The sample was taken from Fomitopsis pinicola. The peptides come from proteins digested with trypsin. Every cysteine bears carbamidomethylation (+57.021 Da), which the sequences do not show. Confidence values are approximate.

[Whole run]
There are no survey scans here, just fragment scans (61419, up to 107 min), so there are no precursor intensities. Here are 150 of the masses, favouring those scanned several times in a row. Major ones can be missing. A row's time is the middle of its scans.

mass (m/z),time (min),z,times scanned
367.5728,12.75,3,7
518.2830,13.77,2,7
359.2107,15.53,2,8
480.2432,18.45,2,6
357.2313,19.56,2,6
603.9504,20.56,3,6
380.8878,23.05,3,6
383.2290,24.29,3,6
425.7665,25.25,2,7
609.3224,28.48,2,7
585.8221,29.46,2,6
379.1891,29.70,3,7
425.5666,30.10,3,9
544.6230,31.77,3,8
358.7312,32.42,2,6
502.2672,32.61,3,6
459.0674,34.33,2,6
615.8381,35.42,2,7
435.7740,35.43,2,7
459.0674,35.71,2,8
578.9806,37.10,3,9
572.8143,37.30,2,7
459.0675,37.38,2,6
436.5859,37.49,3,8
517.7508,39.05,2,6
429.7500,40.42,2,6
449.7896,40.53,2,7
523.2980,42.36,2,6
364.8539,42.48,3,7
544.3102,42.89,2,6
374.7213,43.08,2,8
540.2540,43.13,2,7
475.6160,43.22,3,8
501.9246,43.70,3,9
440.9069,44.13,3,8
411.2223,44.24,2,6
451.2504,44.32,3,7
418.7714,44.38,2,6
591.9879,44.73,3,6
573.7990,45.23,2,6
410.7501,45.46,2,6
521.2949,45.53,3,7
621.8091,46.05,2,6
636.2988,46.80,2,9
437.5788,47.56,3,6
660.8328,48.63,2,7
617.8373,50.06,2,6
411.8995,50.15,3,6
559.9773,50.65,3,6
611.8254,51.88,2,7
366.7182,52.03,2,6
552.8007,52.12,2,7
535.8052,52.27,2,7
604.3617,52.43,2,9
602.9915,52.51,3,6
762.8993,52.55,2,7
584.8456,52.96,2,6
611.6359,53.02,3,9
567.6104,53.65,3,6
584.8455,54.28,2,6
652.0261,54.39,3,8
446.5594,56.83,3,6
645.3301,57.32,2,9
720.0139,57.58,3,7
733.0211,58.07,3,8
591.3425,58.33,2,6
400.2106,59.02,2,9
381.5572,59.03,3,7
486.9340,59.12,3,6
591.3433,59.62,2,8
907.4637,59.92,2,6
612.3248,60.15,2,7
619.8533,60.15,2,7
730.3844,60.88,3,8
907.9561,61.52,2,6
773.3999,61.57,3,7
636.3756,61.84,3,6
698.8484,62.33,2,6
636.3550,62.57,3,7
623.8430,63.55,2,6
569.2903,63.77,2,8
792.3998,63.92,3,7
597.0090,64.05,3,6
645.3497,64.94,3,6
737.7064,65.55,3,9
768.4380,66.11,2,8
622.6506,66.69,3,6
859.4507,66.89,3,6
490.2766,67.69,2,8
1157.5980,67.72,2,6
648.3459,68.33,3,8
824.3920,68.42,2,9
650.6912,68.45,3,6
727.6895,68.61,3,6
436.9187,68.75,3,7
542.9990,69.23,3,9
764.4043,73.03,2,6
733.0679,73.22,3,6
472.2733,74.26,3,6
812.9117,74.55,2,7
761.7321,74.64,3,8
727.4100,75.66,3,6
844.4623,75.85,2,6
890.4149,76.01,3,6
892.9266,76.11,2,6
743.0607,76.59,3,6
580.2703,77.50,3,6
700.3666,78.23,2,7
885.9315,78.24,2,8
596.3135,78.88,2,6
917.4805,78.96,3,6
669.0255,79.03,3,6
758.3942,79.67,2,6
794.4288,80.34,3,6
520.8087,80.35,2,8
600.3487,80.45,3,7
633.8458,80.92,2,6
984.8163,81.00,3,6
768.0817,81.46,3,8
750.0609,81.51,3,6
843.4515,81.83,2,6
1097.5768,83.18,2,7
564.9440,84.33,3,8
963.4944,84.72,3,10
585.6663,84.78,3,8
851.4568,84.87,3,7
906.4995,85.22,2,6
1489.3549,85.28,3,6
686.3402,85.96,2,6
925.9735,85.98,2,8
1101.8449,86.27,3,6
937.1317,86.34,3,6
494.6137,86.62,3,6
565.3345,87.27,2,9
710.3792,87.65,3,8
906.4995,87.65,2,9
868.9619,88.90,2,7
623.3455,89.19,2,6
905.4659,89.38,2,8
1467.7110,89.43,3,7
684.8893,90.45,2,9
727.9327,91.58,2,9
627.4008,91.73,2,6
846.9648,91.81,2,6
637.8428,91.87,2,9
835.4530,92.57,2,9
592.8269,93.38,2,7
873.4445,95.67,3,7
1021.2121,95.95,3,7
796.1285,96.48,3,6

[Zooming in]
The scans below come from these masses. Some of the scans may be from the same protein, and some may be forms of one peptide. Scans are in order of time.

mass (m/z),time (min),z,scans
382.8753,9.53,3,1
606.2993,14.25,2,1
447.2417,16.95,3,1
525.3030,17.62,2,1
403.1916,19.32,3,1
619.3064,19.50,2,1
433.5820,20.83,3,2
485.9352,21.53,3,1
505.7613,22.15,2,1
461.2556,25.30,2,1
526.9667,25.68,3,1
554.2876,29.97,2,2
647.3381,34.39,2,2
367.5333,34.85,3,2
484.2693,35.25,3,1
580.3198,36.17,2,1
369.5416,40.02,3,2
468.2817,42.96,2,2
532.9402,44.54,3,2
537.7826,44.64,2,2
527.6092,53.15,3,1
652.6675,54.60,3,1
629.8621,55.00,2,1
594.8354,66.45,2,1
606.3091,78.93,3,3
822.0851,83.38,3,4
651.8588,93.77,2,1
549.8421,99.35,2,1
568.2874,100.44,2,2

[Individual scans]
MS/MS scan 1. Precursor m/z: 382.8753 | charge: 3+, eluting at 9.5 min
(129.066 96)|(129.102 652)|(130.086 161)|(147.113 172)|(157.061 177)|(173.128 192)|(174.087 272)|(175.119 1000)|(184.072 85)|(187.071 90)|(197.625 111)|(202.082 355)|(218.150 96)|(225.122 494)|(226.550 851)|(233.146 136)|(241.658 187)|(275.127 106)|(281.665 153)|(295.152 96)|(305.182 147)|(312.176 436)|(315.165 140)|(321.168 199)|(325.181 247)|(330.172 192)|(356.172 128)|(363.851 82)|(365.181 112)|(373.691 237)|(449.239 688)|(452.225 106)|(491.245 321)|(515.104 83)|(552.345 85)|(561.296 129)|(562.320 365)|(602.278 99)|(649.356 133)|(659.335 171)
Proposed sequence: KKAQAEGESAK [highly likely, 90%]
What each peak is: 129.102 is b2++, 491.245 is y5+, 147.113 is y1+, 130.086 is y1-NH3+, 305.182 is y3+, 602.278 is y6-H2O+, 218.150 is y2+

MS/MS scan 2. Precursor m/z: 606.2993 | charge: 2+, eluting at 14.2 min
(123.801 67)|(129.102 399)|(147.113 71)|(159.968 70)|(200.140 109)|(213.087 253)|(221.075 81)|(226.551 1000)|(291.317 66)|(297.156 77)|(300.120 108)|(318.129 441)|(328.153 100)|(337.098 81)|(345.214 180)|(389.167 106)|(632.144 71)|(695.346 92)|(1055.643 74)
Proposed sequence: AKPETPAQAPDS [highly likely, 85%]
What each peak is: 318.129 is y3+, 200.140 is b2+, 300.120 is y3-H2O+, 389.167 is y4+, 328.153 is int. PET, 221.075 is y2+, 297.156 is int. PAQ

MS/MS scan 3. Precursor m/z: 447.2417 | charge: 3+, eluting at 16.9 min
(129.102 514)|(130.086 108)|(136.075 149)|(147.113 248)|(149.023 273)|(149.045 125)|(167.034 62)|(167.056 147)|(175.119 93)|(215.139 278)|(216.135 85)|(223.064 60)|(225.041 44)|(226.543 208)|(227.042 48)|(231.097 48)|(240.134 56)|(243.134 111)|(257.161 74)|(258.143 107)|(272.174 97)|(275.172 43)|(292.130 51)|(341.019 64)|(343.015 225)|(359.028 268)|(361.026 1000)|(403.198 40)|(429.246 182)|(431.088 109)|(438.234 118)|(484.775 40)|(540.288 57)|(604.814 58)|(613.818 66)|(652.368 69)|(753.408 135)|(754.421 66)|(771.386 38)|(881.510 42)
Proposed sequence: LEESKTTIYQK [almost certain, 99%]
What each peak is: 129.102 is y1-H2O+, 215.139 is a2+, 147.113 is y1+, 136.075 is immonium Y, 753.408 is y6+, 438.234 is y3+, 243.134 is b2+, 130.086 is y1-NH3+, 258.143 is y2-NH3+, 257.161 is y2-H2O+, 652.368 is y5+, 613.818 is y10++, 604.814 is y10-H2O++, 540.288 is y9-H2O++, 275.172 is y2+, 881.510 is y7+, 484.775 is y8++, 771.386 is b7-H2O+

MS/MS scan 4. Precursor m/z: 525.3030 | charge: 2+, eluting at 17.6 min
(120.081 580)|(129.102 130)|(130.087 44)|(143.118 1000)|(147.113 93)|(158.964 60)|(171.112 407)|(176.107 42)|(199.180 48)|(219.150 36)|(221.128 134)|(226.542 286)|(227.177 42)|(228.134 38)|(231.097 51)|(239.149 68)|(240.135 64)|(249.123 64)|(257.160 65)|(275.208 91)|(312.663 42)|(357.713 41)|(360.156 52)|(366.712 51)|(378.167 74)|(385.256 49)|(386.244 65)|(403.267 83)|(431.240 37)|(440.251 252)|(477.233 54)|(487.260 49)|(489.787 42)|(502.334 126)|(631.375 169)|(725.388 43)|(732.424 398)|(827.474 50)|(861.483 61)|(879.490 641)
Proposed sequence: AVFTEVQKK [almost certain, 99%]
What each peak is: 143.118 is a2+, 879.490 is y7+, 120.081 is immonium F, 171.112 is b2+, 732.424 is y6+, 440.251 is y7++, 631.375 is y5+, 221.128 is int. FT-CO, 129.102 is y1-H2O+, 502.334 is y4+, 147.113 is y1+, 275.208 is y2+, 403.267 is y3+, 378.167 is int. FTE, 386.244 is y3-NH3+, 257.160 is int. QK, 249.123 is int. FT, 861.483 is y7-H2O+, 477.233 is int. VFTE, 360.156 is int. FTE-H2O, 231.097 is int. TE, 366.712 is y6++, 385.256 is y3-H2O+, 130.087 is y1-NH3+, 489.787 is y8++, 357.713 is y6-H2O++, 228.134 is int. VQ, 431.240 is y7-H2O++

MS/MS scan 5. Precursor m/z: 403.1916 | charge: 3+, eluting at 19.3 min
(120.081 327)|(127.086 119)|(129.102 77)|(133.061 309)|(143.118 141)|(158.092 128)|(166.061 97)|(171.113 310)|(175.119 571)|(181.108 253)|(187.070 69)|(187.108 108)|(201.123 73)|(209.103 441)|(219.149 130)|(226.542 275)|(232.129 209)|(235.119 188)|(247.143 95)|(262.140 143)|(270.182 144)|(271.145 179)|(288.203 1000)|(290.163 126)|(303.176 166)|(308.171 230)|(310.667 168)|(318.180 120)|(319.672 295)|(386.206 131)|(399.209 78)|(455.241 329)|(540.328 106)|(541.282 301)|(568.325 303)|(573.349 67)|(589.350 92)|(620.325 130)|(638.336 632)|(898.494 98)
Proposed sequence: GPQDGAPWHSR [about even, 60%]
What each peak is: 175.119 is y1+, 158.092 is y1-NH3+, 127.086 is a2+, 399.209 is y3+
Further peaks fit a co-eluting peptide: HAVFLPHTAGR/3 at m/z 402.56, with 209.103 is b2+, 303.176 is y3+, 308.171 is b3+, 455.241 is b4+, 541.282 is y5+, 568.325 is b5+, 638.336 is y6+, 898.494 is y8+

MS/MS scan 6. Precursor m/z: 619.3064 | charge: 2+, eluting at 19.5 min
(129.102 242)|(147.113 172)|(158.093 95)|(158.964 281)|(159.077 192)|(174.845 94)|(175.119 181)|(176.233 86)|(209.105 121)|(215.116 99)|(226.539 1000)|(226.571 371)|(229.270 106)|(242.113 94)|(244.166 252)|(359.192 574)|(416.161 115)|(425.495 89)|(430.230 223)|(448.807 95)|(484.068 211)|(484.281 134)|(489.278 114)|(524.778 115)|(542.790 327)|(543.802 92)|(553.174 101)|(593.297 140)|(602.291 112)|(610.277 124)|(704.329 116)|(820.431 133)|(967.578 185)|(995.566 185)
Proposed sequence: ASTGTVQYAPDK [almost certain, 99%]
What each peak is: 359.192 is y3+, 129.102 is y1-H2O+, 430.230 is y4+, 159.077 is b2+, 147.113 is y1+, 593.297 is y5+, 820.431 is y7+, 704.329 is y6-NH3+, 242.113 is b3-H2O+

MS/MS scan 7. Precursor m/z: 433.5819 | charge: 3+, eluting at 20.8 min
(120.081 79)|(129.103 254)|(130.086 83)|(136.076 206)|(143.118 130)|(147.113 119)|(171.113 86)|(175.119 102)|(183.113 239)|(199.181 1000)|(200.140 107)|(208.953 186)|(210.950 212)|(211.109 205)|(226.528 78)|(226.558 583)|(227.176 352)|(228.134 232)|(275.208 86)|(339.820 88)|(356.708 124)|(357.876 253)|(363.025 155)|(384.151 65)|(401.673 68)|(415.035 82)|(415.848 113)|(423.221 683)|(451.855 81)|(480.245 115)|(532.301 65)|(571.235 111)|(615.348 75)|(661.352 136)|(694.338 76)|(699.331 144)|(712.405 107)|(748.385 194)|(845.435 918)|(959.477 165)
Proposed sequence: IILNPSEEQKK [almost certain, 99%]
What each peak is: 199.181 is a2+, 845.435 is y7+, 423.221 is y7++, 227.176 is b2+, 129.103 is y1-H2O+, 228.134 is int. LN, 748.385 is y6+, 959.477 is y8+, 699.331 is int. PSEEQK, 661.352 is y5+, 147.113 is y1+, 480.245 is y8++, 571.235 is int. PSEEQ, 200.140 is int. LN-CO, 275.208 is y2+, 130.086 is y1-NH3+

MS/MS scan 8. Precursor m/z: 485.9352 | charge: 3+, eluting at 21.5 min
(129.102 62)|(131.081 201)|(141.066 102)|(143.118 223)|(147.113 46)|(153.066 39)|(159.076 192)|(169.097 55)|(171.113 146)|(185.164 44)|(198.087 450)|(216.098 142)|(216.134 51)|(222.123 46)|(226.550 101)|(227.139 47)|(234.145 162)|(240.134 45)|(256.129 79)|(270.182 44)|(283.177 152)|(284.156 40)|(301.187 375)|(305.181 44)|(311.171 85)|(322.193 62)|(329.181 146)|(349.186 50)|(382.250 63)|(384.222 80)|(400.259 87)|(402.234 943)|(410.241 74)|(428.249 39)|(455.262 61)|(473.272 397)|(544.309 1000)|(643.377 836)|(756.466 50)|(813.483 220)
Proposed sequence: AEAARKADAVAPASK [highly likely, 90%]
What each peak is: 402.234 is y4+, 643.377 is y7+, 473.272 is y5+, 234.145 is y2+, 384.222 is y4-H2O+, 256.129 is int. PAS, 322.193 is y7++, 129.102 is y1-H2O+, 455.262 is y5-H2O+, 216.134 is y2-H2O+, 147.113 is y1+, 240.134 is int. APA, 305.181 is y3+

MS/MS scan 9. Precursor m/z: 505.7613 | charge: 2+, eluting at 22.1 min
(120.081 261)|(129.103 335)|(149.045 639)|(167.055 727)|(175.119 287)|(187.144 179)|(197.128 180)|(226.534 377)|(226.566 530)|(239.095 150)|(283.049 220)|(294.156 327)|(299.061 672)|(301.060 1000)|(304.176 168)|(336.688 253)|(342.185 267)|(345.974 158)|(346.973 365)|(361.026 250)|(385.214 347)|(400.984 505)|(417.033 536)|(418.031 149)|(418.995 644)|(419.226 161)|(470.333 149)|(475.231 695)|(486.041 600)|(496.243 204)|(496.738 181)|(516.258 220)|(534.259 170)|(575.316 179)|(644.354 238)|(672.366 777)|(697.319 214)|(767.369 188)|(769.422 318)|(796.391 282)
Proposed sequence: LTVYDSQGK [highly likely, 90%]
What each peak is: 129.103 is y1-H2O+, 796.391 is y7+, 697.319 is y6+, 197.128 is b2-H2O+, 187.144 is a2+, 534.259 is y5+, 419.226 is y4+
Further peaks fit a co-eluting peptide: FRPDKTPPTELGR/3 at m/z 505.28, with 175.119 is y1+, 304.176 is b2+, 516.258 is b4+, 575.316 is y5+, 644.354 is b5+, 672.366 is y6+, 769.422 is y7+

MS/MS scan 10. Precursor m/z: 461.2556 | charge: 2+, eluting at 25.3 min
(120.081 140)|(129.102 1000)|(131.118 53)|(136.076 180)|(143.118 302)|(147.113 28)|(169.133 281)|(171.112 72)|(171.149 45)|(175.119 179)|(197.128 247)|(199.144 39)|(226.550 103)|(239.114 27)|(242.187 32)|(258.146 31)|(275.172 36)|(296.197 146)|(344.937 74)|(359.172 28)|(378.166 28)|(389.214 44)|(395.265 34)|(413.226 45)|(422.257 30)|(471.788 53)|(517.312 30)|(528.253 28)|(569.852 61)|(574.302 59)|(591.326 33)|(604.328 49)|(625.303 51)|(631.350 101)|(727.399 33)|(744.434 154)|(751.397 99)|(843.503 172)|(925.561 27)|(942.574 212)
Against scan 4, the neutral mass is about 128.09 Da lighter. Recurring here: that scan's b2+ and y1+. Shifted by that mass: that scan's y3+ to 275.172 (y2+ here), y6+ to 604.328 (y5+ here), y7+ to 751.397 (y6+ here).
Proposed sequence: AVFTEVQK [highly likely, 95%]
What each peak is: 129.102 is y1-H2O+, 143.118 is a2+, 120.081 is immonium F, 751.397 is y6+, 171.112 is b2+, 604.328 is y5+, 275.172 is y2+, 258.146 is y2-NH3+, 147.113 is y1+

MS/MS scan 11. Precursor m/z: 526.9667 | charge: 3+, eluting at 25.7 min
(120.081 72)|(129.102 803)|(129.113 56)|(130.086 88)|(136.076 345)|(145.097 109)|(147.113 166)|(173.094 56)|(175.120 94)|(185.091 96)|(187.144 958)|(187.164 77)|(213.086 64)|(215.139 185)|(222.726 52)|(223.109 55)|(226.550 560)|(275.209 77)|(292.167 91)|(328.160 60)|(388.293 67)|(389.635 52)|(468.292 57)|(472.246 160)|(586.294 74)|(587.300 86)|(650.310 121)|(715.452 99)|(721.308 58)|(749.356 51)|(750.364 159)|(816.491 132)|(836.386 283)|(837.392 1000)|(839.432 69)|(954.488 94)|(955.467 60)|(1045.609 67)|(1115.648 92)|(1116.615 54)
Proposed sequence: YKTAADITNNVIKK [almost certain, 99%]
What each peak is: 129.102 is y1-H2O+, 136.076 is immonium Y, 147.113 is y1+, 816.491 is y7+, 650.310 is b6+, 715.452 is y6+, 1115.648 is y10+, 292.167 is b2+, 130.086 is y1-NH3+, 587.300 is b11-H2O++, 275.209 is y2+, 388.293 is y3+

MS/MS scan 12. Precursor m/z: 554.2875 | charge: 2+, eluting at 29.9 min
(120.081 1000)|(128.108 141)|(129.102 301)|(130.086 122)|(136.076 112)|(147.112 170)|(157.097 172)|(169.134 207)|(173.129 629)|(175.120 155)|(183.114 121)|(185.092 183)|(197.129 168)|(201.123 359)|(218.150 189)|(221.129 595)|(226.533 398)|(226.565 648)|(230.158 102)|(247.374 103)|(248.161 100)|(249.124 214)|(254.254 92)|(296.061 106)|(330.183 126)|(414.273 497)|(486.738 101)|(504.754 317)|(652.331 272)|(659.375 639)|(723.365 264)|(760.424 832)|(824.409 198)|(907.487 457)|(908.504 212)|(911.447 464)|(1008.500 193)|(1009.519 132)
Proposed sequence: VPSTAAADFTK [almost certain, 99%]
What each peak is: 120.081 is immonium F, 911.447 is y9+, 504.754 is y10++, 129.102 is y1-H2O+, 652.331 is y6+, 723.365 is y7+, 169.134 is a2+, 824.409 is y8+, 1008.500 is y10+, 147.112 is y1+, 197.129 is b2+, 130.086 is y1-NH3+, 248.161 is y2+
Further peaks fit a co-eluting peptide: VTFTGSTPVAK/2 at m/z 554.31, with 201.123 is b2+, 218.150 is y2+, 414.273 is y4+, 659.375 is y7+, 760.424 is y8+, 907.487 is y9+

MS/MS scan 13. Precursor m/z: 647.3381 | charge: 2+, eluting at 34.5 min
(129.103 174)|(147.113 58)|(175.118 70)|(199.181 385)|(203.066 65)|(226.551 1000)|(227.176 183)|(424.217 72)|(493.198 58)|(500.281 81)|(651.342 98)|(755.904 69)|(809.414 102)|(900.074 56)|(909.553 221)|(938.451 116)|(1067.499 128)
Proposed sequence: LLEEGTGAVYNK [almost certain, 99%]
What each peak is: 199.181 is a2+, 227.176 is b2+, 129.103 is y1-H2O+, 1067.499 is y10+, 938.451 is y9+, 809.414 is y8+, 651.342 is y6+, 424.217 is y3+, 147.113 is y1+

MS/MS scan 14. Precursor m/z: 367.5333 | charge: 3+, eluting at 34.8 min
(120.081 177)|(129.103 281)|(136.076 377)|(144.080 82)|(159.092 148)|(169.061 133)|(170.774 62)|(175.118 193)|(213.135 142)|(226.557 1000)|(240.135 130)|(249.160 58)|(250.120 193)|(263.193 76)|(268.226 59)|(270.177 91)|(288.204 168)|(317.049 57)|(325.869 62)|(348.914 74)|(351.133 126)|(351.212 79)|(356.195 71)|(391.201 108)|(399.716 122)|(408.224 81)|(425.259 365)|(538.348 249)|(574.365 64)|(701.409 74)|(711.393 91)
Proposed sequence: EGVNYLHIR [almost certain, 99%]
What each peak is: 136.076 is immonium Y, 425.259 is y3+, 538.348 is y4+, 175.118 is y1+, 288.204 is y2+, 213.135 is y3++, 169.061 is b2-H2O+, 399.716 is y6-NH3++, 408.224 is y6++, 351.212 is y5++, 701.409 is y5+

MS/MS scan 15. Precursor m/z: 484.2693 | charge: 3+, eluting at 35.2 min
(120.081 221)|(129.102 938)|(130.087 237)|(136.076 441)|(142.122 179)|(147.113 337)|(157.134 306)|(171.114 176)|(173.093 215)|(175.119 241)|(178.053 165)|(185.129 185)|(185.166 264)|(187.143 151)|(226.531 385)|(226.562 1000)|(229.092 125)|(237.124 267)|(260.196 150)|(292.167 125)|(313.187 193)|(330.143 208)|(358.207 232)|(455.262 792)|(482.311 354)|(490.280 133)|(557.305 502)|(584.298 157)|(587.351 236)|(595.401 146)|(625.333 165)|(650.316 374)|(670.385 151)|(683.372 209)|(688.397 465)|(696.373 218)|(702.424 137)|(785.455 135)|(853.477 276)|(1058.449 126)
Against scan 11, the neutral mass is about 128.09 Da lighter. Recurring here: scan 11's b2+, b6+ and y1+. Shifted by that mass: scan 11's y3+ to 260.196 (y2+ here), y6+ to 587.351 (y5+ here), y7+ to 688.397 (y6+ here).
Proposed sequence: YKTAADITNNVIK [highly likely, 95%]
What each peak is: 129.102 is y1-H2O+, 688.397 is y6+, 136.076 is immonium Y, 650.316 is b6+, 147.113 is y1+, 130.087 is y1-NH3+, 587.351 is y5+, 330.143 is int. TNN, 670.385 is y6-H2O+, 260.196 is y2+, 292.167 is b2+
Further peaks fit a co-eluting peptide: LGLVEPPNK/2 at m/z 483.78, with 171.114 is b2+, 358.207 is y3+, 455.262 is y4+, 683.372 is y6+, 853.477 is y8+

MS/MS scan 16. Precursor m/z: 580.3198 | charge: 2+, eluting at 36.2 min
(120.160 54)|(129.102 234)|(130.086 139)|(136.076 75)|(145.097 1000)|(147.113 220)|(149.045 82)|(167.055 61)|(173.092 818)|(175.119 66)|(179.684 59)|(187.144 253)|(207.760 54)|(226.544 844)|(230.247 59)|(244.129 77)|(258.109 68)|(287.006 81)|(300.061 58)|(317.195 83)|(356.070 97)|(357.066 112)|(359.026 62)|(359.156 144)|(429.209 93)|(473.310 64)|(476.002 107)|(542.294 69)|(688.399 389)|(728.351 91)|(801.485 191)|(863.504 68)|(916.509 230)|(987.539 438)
Compared with scan 15, the neutral mass is about 291.16 Da lighter. Recurring here: scan 15's y1+ and y6+. Moved by the same mass: scan 15's b6+ to 359.156 (b4+ here).
Proposed sequence: TAADITNNVIK [almost certain, 99%]
What each peak is: 145.097 is a2+, 173.092 is b2+, 987.539 is y9+, 688.399 is y6+, 129.102 is y1-H2O+, 916.509 is y8+, 147.113 is y1+, 801.485 is y7+, 359.156 is b4+, 130.086 is y1-NH3+, 429.209 is int. TNNV, 244.129 is b3+, 258.109 is int. AAD, 473.310 is y4+

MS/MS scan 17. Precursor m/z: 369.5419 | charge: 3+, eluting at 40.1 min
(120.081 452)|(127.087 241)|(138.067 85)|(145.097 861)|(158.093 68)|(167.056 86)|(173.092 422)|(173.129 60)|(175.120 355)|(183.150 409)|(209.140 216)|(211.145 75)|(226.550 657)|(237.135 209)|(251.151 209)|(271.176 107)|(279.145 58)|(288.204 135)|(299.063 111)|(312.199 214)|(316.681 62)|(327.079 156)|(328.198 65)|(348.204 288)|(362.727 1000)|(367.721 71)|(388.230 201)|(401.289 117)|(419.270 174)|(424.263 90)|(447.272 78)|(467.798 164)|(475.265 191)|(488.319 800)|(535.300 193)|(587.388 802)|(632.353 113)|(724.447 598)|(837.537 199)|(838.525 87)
Proposed sequence: KAGAFPFNVR [almost certain, 99%]
What each peak is: 120.081 is b3-H2O++, 175.120 is y1+, 388.230 is y3+, 535.300 is y4+, 475.265 is b5+, 632.353 is y5+, 447.272 is a5+, 158.093 is y1-NH3+, 328.198 is b4+, 316.681 is y5++
Further peaks fit a co-eluting peptide: ATPLHVSILR/3 at m/z 369.56, with 173.092 is b2+, 288.204 is y2+, 401.289 is y3+, 488.319 is y4+, 587.388 is y5+, 724.447 is y6+, 837.537 is y7+

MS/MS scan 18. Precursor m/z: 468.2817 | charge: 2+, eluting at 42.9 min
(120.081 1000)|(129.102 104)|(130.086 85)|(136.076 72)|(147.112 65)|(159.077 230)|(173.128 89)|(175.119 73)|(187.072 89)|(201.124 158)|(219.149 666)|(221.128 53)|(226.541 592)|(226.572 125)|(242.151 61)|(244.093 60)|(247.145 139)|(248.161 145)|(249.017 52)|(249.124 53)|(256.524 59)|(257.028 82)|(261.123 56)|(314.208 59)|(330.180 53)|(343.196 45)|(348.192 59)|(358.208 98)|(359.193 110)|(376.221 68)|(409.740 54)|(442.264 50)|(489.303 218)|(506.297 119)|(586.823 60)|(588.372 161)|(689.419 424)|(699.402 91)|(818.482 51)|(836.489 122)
Proposed sequence: VFTVLQTK [almost certain, 99%]
What each peak is: 120.081 is immonium F, 219.149 is a2+, 689.419 is y6+, 489.303 is y4+, 588.372 is y5+, 201.124 is int. TV, 248.161 is y2+, 247.145 is b2+, 836.489 is y7+, 359.193 is y3-NH3+, 129.102 is y1-H2O+, 358.208 is y3-H2O+, 173.128 is int. TV-CO, 130.086 is y1-NH3+, 376.221 is y3+, 147.112 is y1+, 242.151 is int. LQ, 348.192 is b3+, 314.208 is int. TVL, 409.740 is y7-H2O++, 249.124 is int. FT, 330.180 is b3-H2O+, 221.128 is int. FT-CO, 818.482 is y7-H2O+, 442.264 is int. TVLQ, 343.196 is int. LQT

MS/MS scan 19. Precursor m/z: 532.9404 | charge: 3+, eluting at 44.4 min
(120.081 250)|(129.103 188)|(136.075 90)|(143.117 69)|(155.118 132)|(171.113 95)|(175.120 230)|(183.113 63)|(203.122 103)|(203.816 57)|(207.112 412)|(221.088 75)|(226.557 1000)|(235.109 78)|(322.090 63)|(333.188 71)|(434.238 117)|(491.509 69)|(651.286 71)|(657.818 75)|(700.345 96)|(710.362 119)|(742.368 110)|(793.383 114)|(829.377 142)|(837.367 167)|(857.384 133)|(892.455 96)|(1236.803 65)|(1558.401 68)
Proposed sequence: LGLNDKVM[Oxidation]FETTGR [highly likely, 90%]
What each peak is: 120.081 is immonium F, 175.120 is y1+, 857.384 is y7+, 710.362 is y13-CH4SO++, 434.238 is y4+, 793.383 is y7-CH4SO+, 742.368 is y13++, 892.455 is y8-CH4SO+, 171.113 is b2+, 333.188 is y3+, 143.117 is a2+

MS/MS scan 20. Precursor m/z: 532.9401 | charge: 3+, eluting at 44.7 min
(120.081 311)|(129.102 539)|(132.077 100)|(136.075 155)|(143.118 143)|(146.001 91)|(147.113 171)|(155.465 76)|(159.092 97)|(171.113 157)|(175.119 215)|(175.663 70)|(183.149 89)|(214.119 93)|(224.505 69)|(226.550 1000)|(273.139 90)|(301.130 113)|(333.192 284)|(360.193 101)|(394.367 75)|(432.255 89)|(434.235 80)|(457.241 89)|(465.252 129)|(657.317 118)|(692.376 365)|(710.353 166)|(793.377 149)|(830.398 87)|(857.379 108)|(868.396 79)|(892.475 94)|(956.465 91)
Same precursor as scan 19 and at about the same time. Shared peaks include that scan's b2+, y1+, y3+, y4+ and y7+.
Proposed sequence: LGLNDKVM[Oxidation]FETTGR [almost certain, 99%]
What each peak is: 120.081 is immonium F, 333.192 is y3+, 175.119 is y1+, 710.353 is y6+, 171.113 is b2+, 143.118 is a2+, 657.317 is y11++, 857.379 is y7+, 956.465 is y8+, 273.139 is y5-H2O++, 457.241 is int. NDKV, 434.235 is y4+

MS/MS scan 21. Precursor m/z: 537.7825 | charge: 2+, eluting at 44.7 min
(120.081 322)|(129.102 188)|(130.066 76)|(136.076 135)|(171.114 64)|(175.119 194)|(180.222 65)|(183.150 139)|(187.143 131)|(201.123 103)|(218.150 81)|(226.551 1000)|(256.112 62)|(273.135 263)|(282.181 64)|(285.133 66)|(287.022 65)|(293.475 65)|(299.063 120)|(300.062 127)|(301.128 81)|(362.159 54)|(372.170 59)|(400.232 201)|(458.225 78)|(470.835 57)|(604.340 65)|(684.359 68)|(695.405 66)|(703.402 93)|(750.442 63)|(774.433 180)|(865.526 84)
Proposed sequence: NWAVTDAVAK [highly likely, 90%]
What each peak is: 273.135 is a2+, 129.102 is y1-H2O+, 774.433 is y8+, 201.123 is y2-NH3+, 703.402 is y7+, 218.150 is y2+, 301.128 is b2+, 604.340 is y6+, 372.170 is b3+

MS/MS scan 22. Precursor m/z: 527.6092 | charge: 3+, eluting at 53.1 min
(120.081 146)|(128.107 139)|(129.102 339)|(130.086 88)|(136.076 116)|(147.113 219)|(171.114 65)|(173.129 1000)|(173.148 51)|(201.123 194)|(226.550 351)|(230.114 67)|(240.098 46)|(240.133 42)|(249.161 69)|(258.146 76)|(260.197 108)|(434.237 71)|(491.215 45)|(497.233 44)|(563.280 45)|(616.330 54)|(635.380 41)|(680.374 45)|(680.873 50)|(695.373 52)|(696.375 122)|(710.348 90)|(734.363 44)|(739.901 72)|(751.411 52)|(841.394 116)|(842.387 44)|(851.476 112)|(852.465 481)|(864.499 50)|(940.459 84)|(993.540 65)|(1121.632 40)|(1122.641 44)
Relative to scan 20, this peptide measures about 15.99 Da lighter. Shared peaks include that scan's b2+, y4+ and y6+. Moved by the same mass: that scan's y7+ to 841.394, y8+ to 940.459.
Proposed sequence: LGLNDKVMFETTGR [highly likely, 90%]
What each peak is: 120.081 is immonium F, 841.394 is y7+, 710.348 is y6+, 940.459 is y8+, 434.237 is y4+, 171.114 is b2+, 563.280 is y5+, 734.363 is y13++

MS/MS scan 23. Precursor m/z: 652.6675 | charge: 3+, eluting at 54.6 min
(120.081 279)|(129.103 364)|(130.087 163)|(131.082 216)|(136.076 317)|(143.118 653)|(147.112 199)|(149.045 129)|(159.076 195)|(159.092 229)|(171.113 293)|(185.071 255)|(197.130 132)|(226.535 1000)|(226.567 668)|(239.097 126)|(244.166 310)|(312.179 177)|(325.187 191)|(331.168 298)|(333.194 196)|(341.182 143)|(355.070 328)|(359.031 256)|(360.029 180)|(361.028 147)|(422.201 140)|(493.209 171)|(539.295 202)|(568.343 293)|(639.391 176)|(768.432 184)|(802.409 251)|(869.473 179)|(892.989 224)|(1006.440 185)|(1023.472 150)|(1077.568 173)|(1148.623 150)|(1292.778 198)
Relative to scan 6, this peptide measures about 718.38 Da heavier. The peaks in common include that scan's b2+ and y1+. Shifted by that mass: scan 6's y3+ to 1077.568 (y9+ here), y4+ to 1148.623 (y10+ here).
Proposed sequence: ASTGTVQYAPDKSAFVWK [highly likely, 90%]
What each peak is: 129.103 is y1-H2O+, 136.076 is immonium Y, 120.081 is immonium F, 159.092 is immonium W, 131.082 is a2+, 539.295 is y9++, 147.112 is y1+, 333.194 is y2+, 159.076 is b2+, 1077.568 is y9+, 130.087 is y1-NH3+, 1148.623 is y10+, 341.182 is int. PDK

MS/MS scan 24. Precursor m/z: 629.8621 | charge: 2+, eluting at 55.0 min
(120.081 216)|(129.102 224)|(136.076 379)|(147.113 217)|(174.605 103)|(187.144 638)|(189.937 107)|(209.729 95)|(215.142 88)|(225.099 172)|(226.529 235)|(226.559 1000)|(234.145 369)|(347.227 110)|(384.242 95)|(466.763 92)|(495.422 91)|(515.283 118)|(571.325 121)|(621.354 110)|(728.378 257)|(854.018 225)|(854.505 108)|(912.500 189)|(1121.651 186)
Proposed sequence: HSNLYLLALSK [almost certain, 99%]
What each peak is: 136.076 is immonium Y, 234.145 is y2+, 728.378 is b6+, 129.102 is y1-H2O+, 147.113 is y1+, 912.500 is b8+, 1121.651 is y10+, 225.099 is b2+, 621.354 is precursor-NH3++, 347.227 is y3+

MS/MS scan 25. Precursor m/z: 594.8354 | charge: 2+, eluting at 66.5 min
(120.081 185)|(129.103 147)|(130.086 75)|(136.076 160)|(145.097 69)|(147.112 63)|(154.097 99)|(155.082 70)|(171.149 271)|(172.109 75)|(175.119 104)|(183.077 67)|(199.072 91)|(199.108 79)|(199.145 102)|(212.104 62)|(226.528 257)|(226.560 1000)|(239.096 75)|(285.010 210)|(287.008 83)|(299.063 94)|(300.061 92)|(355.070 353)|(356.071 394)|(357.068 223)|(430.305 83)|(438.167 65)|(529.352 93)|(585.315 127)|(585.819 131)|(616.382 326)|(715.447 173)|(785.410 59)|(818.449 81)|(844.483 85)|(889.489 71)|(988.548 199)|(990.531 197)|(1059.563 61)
Proposed sequence: VVTASWDGLIK [highly likely, 90%]
What each peak is: 171.149 is a2+, 990.531 is y9+, 129.103 is y1-H2O+, 199.145 is b2+, 430.305 is y4+, 818.449 is y7+, 130.086 is y1-NH3+, 889.489 is y8+, 147.112 is y1+

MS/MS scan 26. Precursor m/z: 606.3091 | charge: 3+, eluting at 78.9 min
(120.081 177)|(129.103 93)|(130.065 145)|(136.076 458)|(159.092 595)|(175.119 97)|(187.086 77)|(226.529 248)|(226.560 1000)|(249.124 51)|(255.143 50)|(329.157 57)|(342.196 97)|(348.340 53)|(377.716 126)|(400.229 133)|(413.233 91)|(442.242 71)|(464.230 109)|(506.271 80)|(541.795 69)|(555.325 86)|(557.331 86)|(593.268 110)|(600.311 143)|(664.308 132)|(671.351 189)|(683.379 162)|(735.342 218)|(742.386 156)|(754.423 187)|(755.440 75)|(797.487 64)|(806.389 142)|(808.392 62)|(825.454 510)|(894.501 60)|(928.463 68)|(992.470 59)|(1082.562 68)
Proposed sequence: RADVLQAAWAAAEAAM[Oxidation]R [almost certain, 99%]
What each peak is: 159.092 is immonium W, 825.454 is b8+, 735.342 is y7+, 671.351 is y7-CH4SO+, 754.423 is b7+, 683.379 is b6+, 742.386 is y8-CH4SO+, 600.311 is precursor-H2O+++, 806.389 is y8+, 400.229 is y4-CH4SO+, 664.308 is y6+, 377.716 is b7++, 593.268 is y5+, 464.230 is y4+, 175.119 is y1+, 342.196 is b6++, 413.233 is b8++, 555.325 is b5+, 506.271 is b9++, 442.242 is b4+, 541.795 is b10++, 1082.562 is b10+, 928.463 is y9-CH4SO+, 992.470 is y9+

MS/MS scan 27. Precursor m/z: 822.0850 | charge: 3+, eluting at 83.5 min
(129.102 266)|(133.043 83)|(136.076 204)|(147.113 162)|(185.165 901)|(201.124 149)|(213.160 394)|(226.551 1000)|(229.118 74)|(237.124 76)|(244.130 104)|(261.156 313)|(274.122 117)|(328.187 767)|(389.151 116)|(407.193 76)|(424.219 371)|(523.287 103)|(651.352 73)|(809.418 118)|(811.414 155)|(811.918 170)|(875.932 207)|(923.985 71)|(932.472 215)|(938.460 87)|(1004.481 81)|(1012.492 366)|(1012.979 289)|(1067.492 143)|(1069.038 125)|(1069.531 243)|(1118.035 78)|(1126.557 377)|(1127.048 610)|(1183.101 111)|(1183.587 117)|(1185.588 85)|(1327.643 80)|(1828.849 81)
Compared with scan 13, the neutral mass is about 1170.57 Da heavier. The peaks in common include that scan's y1+, y3+, y6+, y8+, y9+ and y10+.
Proposed sequence: VLDLCIEGDRLLEEGTGAVYNK [almost certain, 99%]
What each peak is: 185.165 is a2+, 328.187 is b3+, 213.160 is b2+, 1126.557 is y20++, 424.219 is y3+, 1012.492 is y18++, 261.156 is y2+, 129.102 is y1-H2O+, 1069.531 is y19++ isotope, 932.472 is y17++, 875.932 is y16++, 136.076 is immonium Y, 811.918 is y15++ isotope, 147.113 is y1+, 811.414 is y15++, 201.124 is int. LD-CO, 1067.492 is y10+, 1069.038 is y19++, 809.418 is y8+, 274.122 is int. LC, 389.151 is int. DLC, 1183.101 is y21++, 244.130 is y2-NH3+, 523.287 is y4+, 938.460 is y9+, 133.043 is immonium C(cam), 1118.035 is y20-NH3++, 407.193 is y3-NH3+, 229.118 is int. LD, 651.352 is y6+

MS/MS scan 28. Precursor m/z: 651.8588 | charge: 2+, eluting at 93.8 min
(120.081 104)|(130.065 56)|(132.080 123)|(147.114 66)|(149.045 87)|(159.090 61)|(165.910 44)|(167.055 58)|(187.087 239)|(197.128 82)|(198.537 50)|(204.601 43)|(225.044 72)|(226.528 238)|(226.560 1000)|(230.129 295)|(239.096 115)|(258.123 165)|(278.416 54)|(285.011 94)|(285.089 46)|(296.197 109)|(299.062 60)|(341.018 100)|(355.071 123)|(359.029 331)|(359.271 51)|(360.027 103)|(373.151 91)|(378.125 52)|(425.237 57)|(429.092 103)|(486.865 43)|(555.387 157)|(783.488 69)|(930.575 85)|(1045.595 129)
Proposed sequence: AWDFDIPVVIK [almost certain, 99%]
What each peak is: 230.129 is a2+, 258.123 is b2+, 555.387 is y5+, 1045.595 is y9+, 296.197 is int. PVV, 120.081 is immonium F, 373.151 is b3+, 930.575 is y8+, 783.488 is y7+, 147.114 is y1+, 159.090 is immonium W, 359.271 is y3+

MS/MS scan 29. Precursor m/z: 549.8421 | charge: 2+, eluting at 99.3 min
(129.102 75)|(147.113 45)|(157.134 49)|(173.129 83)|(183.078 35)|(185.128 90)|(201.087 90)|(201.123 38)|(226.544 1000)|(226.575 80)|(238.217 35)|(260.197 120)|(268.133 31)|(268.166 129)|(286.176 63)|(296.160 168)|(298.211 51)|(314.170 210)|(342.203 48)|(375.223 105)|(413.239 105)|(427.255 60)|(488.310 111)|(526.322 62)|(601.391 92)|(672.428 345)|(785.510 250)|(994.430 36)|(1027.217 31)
Proposed sequence: [Acetyl]-ASLIAILDLK [almost certain, 99%]
What each peak is: 672.428 is y6+, 785.510 is y7+, 314.170 is b3+, 296.160 is b3-H2O+, 260.197 is y2+, 488.310 is y4+, 375.223 is y3+, 413.239 is int. AILD, 601.391 is y5+, 185.128 is int. IA, 201.087 is b2+, 173.129 is int. SL-CO, 129.102 is y1-H2O+, 286.176 is a3+, 427.255 is b4+, 298.211 is int. LIA, 157.134 is int. IA-CO, 342.203 is int. ILD, 147.113 is y1+, 201.123 is int. SL, 183.078 is b2-H2O+

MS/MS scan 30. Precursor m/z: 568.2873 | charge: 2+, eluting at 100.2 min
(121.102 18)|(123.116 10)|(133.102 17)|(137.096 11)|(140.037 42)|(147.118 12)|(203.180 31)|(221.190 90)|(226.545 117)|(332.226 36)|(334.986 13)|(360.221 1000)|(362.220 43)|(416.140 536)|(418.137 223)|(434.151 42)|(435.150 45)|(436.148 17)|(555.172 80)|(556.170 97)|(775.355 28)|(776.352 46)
Proposed sequence: SRQM[Oxidation]WANVK [about even, 45%]
What each peak is: 360.221 is y3+, 776.352 is b6+

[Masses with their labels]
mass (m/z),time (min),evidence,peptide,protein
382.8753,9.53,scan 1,KKAQAEGESAK,Peptidase M24 domain-containing protein (S8FTC9)
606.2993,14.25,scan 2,AKPETPAQAPDS,DUF3074 domain-containing protein (S8F313)
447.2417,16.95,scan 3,LEESKTTIYQK,Peptidase M24 domain-containing protein (S8FTC9)
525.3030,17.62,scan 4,AVFTEVQKK,Peptidase M24 domain-containing protein (S8FTC9)
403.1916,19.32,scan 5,GPQDGAPWHSR (uncertain),"DUF3074 domain-containing protein (S8F313), if the peptide is right"
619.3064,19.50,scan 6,ASTGTVQYAPDK,Clathrin adaptor mu subunit (S8EU79)
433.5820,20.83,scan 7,IILNPSEEQKK,Peptidase M24 domain-containing protein (S8FTC9)
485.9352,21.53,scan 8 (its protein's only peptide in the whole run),AEAARKADAVAPASK,Uncharacterized protein (S8FA67) (rests on one peptide)
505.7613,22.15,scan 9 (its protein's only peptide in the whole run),LTVYDSQGK,Thioredoxin domain-containing protein (S8DZ27) (rests on one peptide)
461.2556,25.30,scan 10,AVFTEVQK,Peptidase M24 domain-containing protein (S8FTC9)
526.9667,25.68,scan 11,YKTAADITNNVIKK,Peptidase M24 domain-containing protein (S8FTC9)
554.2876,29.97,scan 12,VPSTAAADFTK,Peptidase M24 domain-containing protein (S8FTC9)
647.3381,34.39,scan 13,LLEEGTGAVYNK,Peptidase M24 domain-containing protein (S8FTC9)
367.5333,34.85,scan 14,EGVNYLHIR,Clathrin adaptor mu subunit (S8EU79)
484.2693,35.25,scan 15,YKTAADITNNVIK,Peptidase M24 domain-containing protein (S8FTC9)
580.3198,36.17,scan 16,TAADITNNVIK,Peptidase M24 domain-containing protein (S8FTC9)
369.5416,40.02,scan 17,KAGAFPFNVR,Peptidase M24 domain-containing protein (S8FTC9)
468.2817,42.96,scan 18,VFTVLQTK,DUF3074 domain-containing protein (S8F313)
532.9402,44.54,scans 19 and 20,LGLNDKVM[Oxidation]FETTGR,Clathrin adaptor mu subunit (S8EU79)
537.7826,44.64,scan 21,NWAVTDAVAK,Peptidase M24 domain-containing protein (S8FTC9)
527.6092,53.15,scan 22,LGLNDKVMFETTGR,Clathrin adaptor mu subunit (S8EU79)
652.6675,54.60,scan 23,ASTGTVQYAPDKSAFVWK,Clathrin adaptor mu subunit (S8EU79)
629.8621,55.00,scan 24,HSNLYLLALSK,Clathrin adaptor mu subunit (S8EU79)
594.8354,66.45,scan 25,VVTASWDGLIK,Pre-mRNA-processing factor 17 (S8EGZ0)
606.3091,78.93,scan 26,RADVLQAAWAAAEAAM[Oxidation]R,Peptidase M24 domain-containing protein (S8FTC9)
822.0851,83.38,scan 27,VLDLCIEGDRLLEEGTGAVYNK,Peptidase M24 domain-containing protein (S8FTC9)
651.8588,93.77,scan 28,AWDFDIPVVIK,Pre-mRNA-processing factor 17 (S8EGZ0)
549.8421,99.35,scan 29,[Acetyl]-ASLIAILDLK,Clathrin adaptor mu subunit (S8EU79)
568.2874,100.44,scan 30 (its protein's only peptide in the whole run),SRQM[Oxidation]WANVK (only a guess),"NAD(P)-binding domain-containing protein (A0A165R8I6), if the peptide is right (rests on one peptide)"

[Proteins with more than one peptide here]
- Scans 1, 3, 4, 7, 10, 11, 12, 13, 15, 16, 17, 21, 26 and 27: 14 peptides of Peptidase M24 domain-containing protein (FOMPIDRAFT_1023315, S8FTC9, Fomitopsis schrenkii). These scans cover residues 12-36, 47-68, 146-162, 170-179, 208-218, 247-257, 272-289 and 381-391 of its 393 residues.
- Scans 2 and 18: 2 peptides of DUF3074 domain-containing protein (FOMPIDRAFT_1136399, S8F313, Fomitopsis schrenkii). These scans cover residues 128-135 and 229-240 of its 240 residues. Scan 5 may belong here too.
- Scans 6, 14, 19, 20, 22, 23, 24 and 29: 6 peptides of Clathrin adaptor mu subunit (FOMPIDRAFT_146632, S8EU79, Fomitopsis schrenkii). These scans cover residues 2-11, 53-72, 211-224 and 327-344 of its 437 residues.
- Scans 25 and 28: 2 peptides of Pre-mRNA-processing factor 17 (FOMPIDRAFT_1034979, S8EGZ0, Fomitopsis schrenkii). These scans cover residues 453-463 and 574-584 of its 599 residues.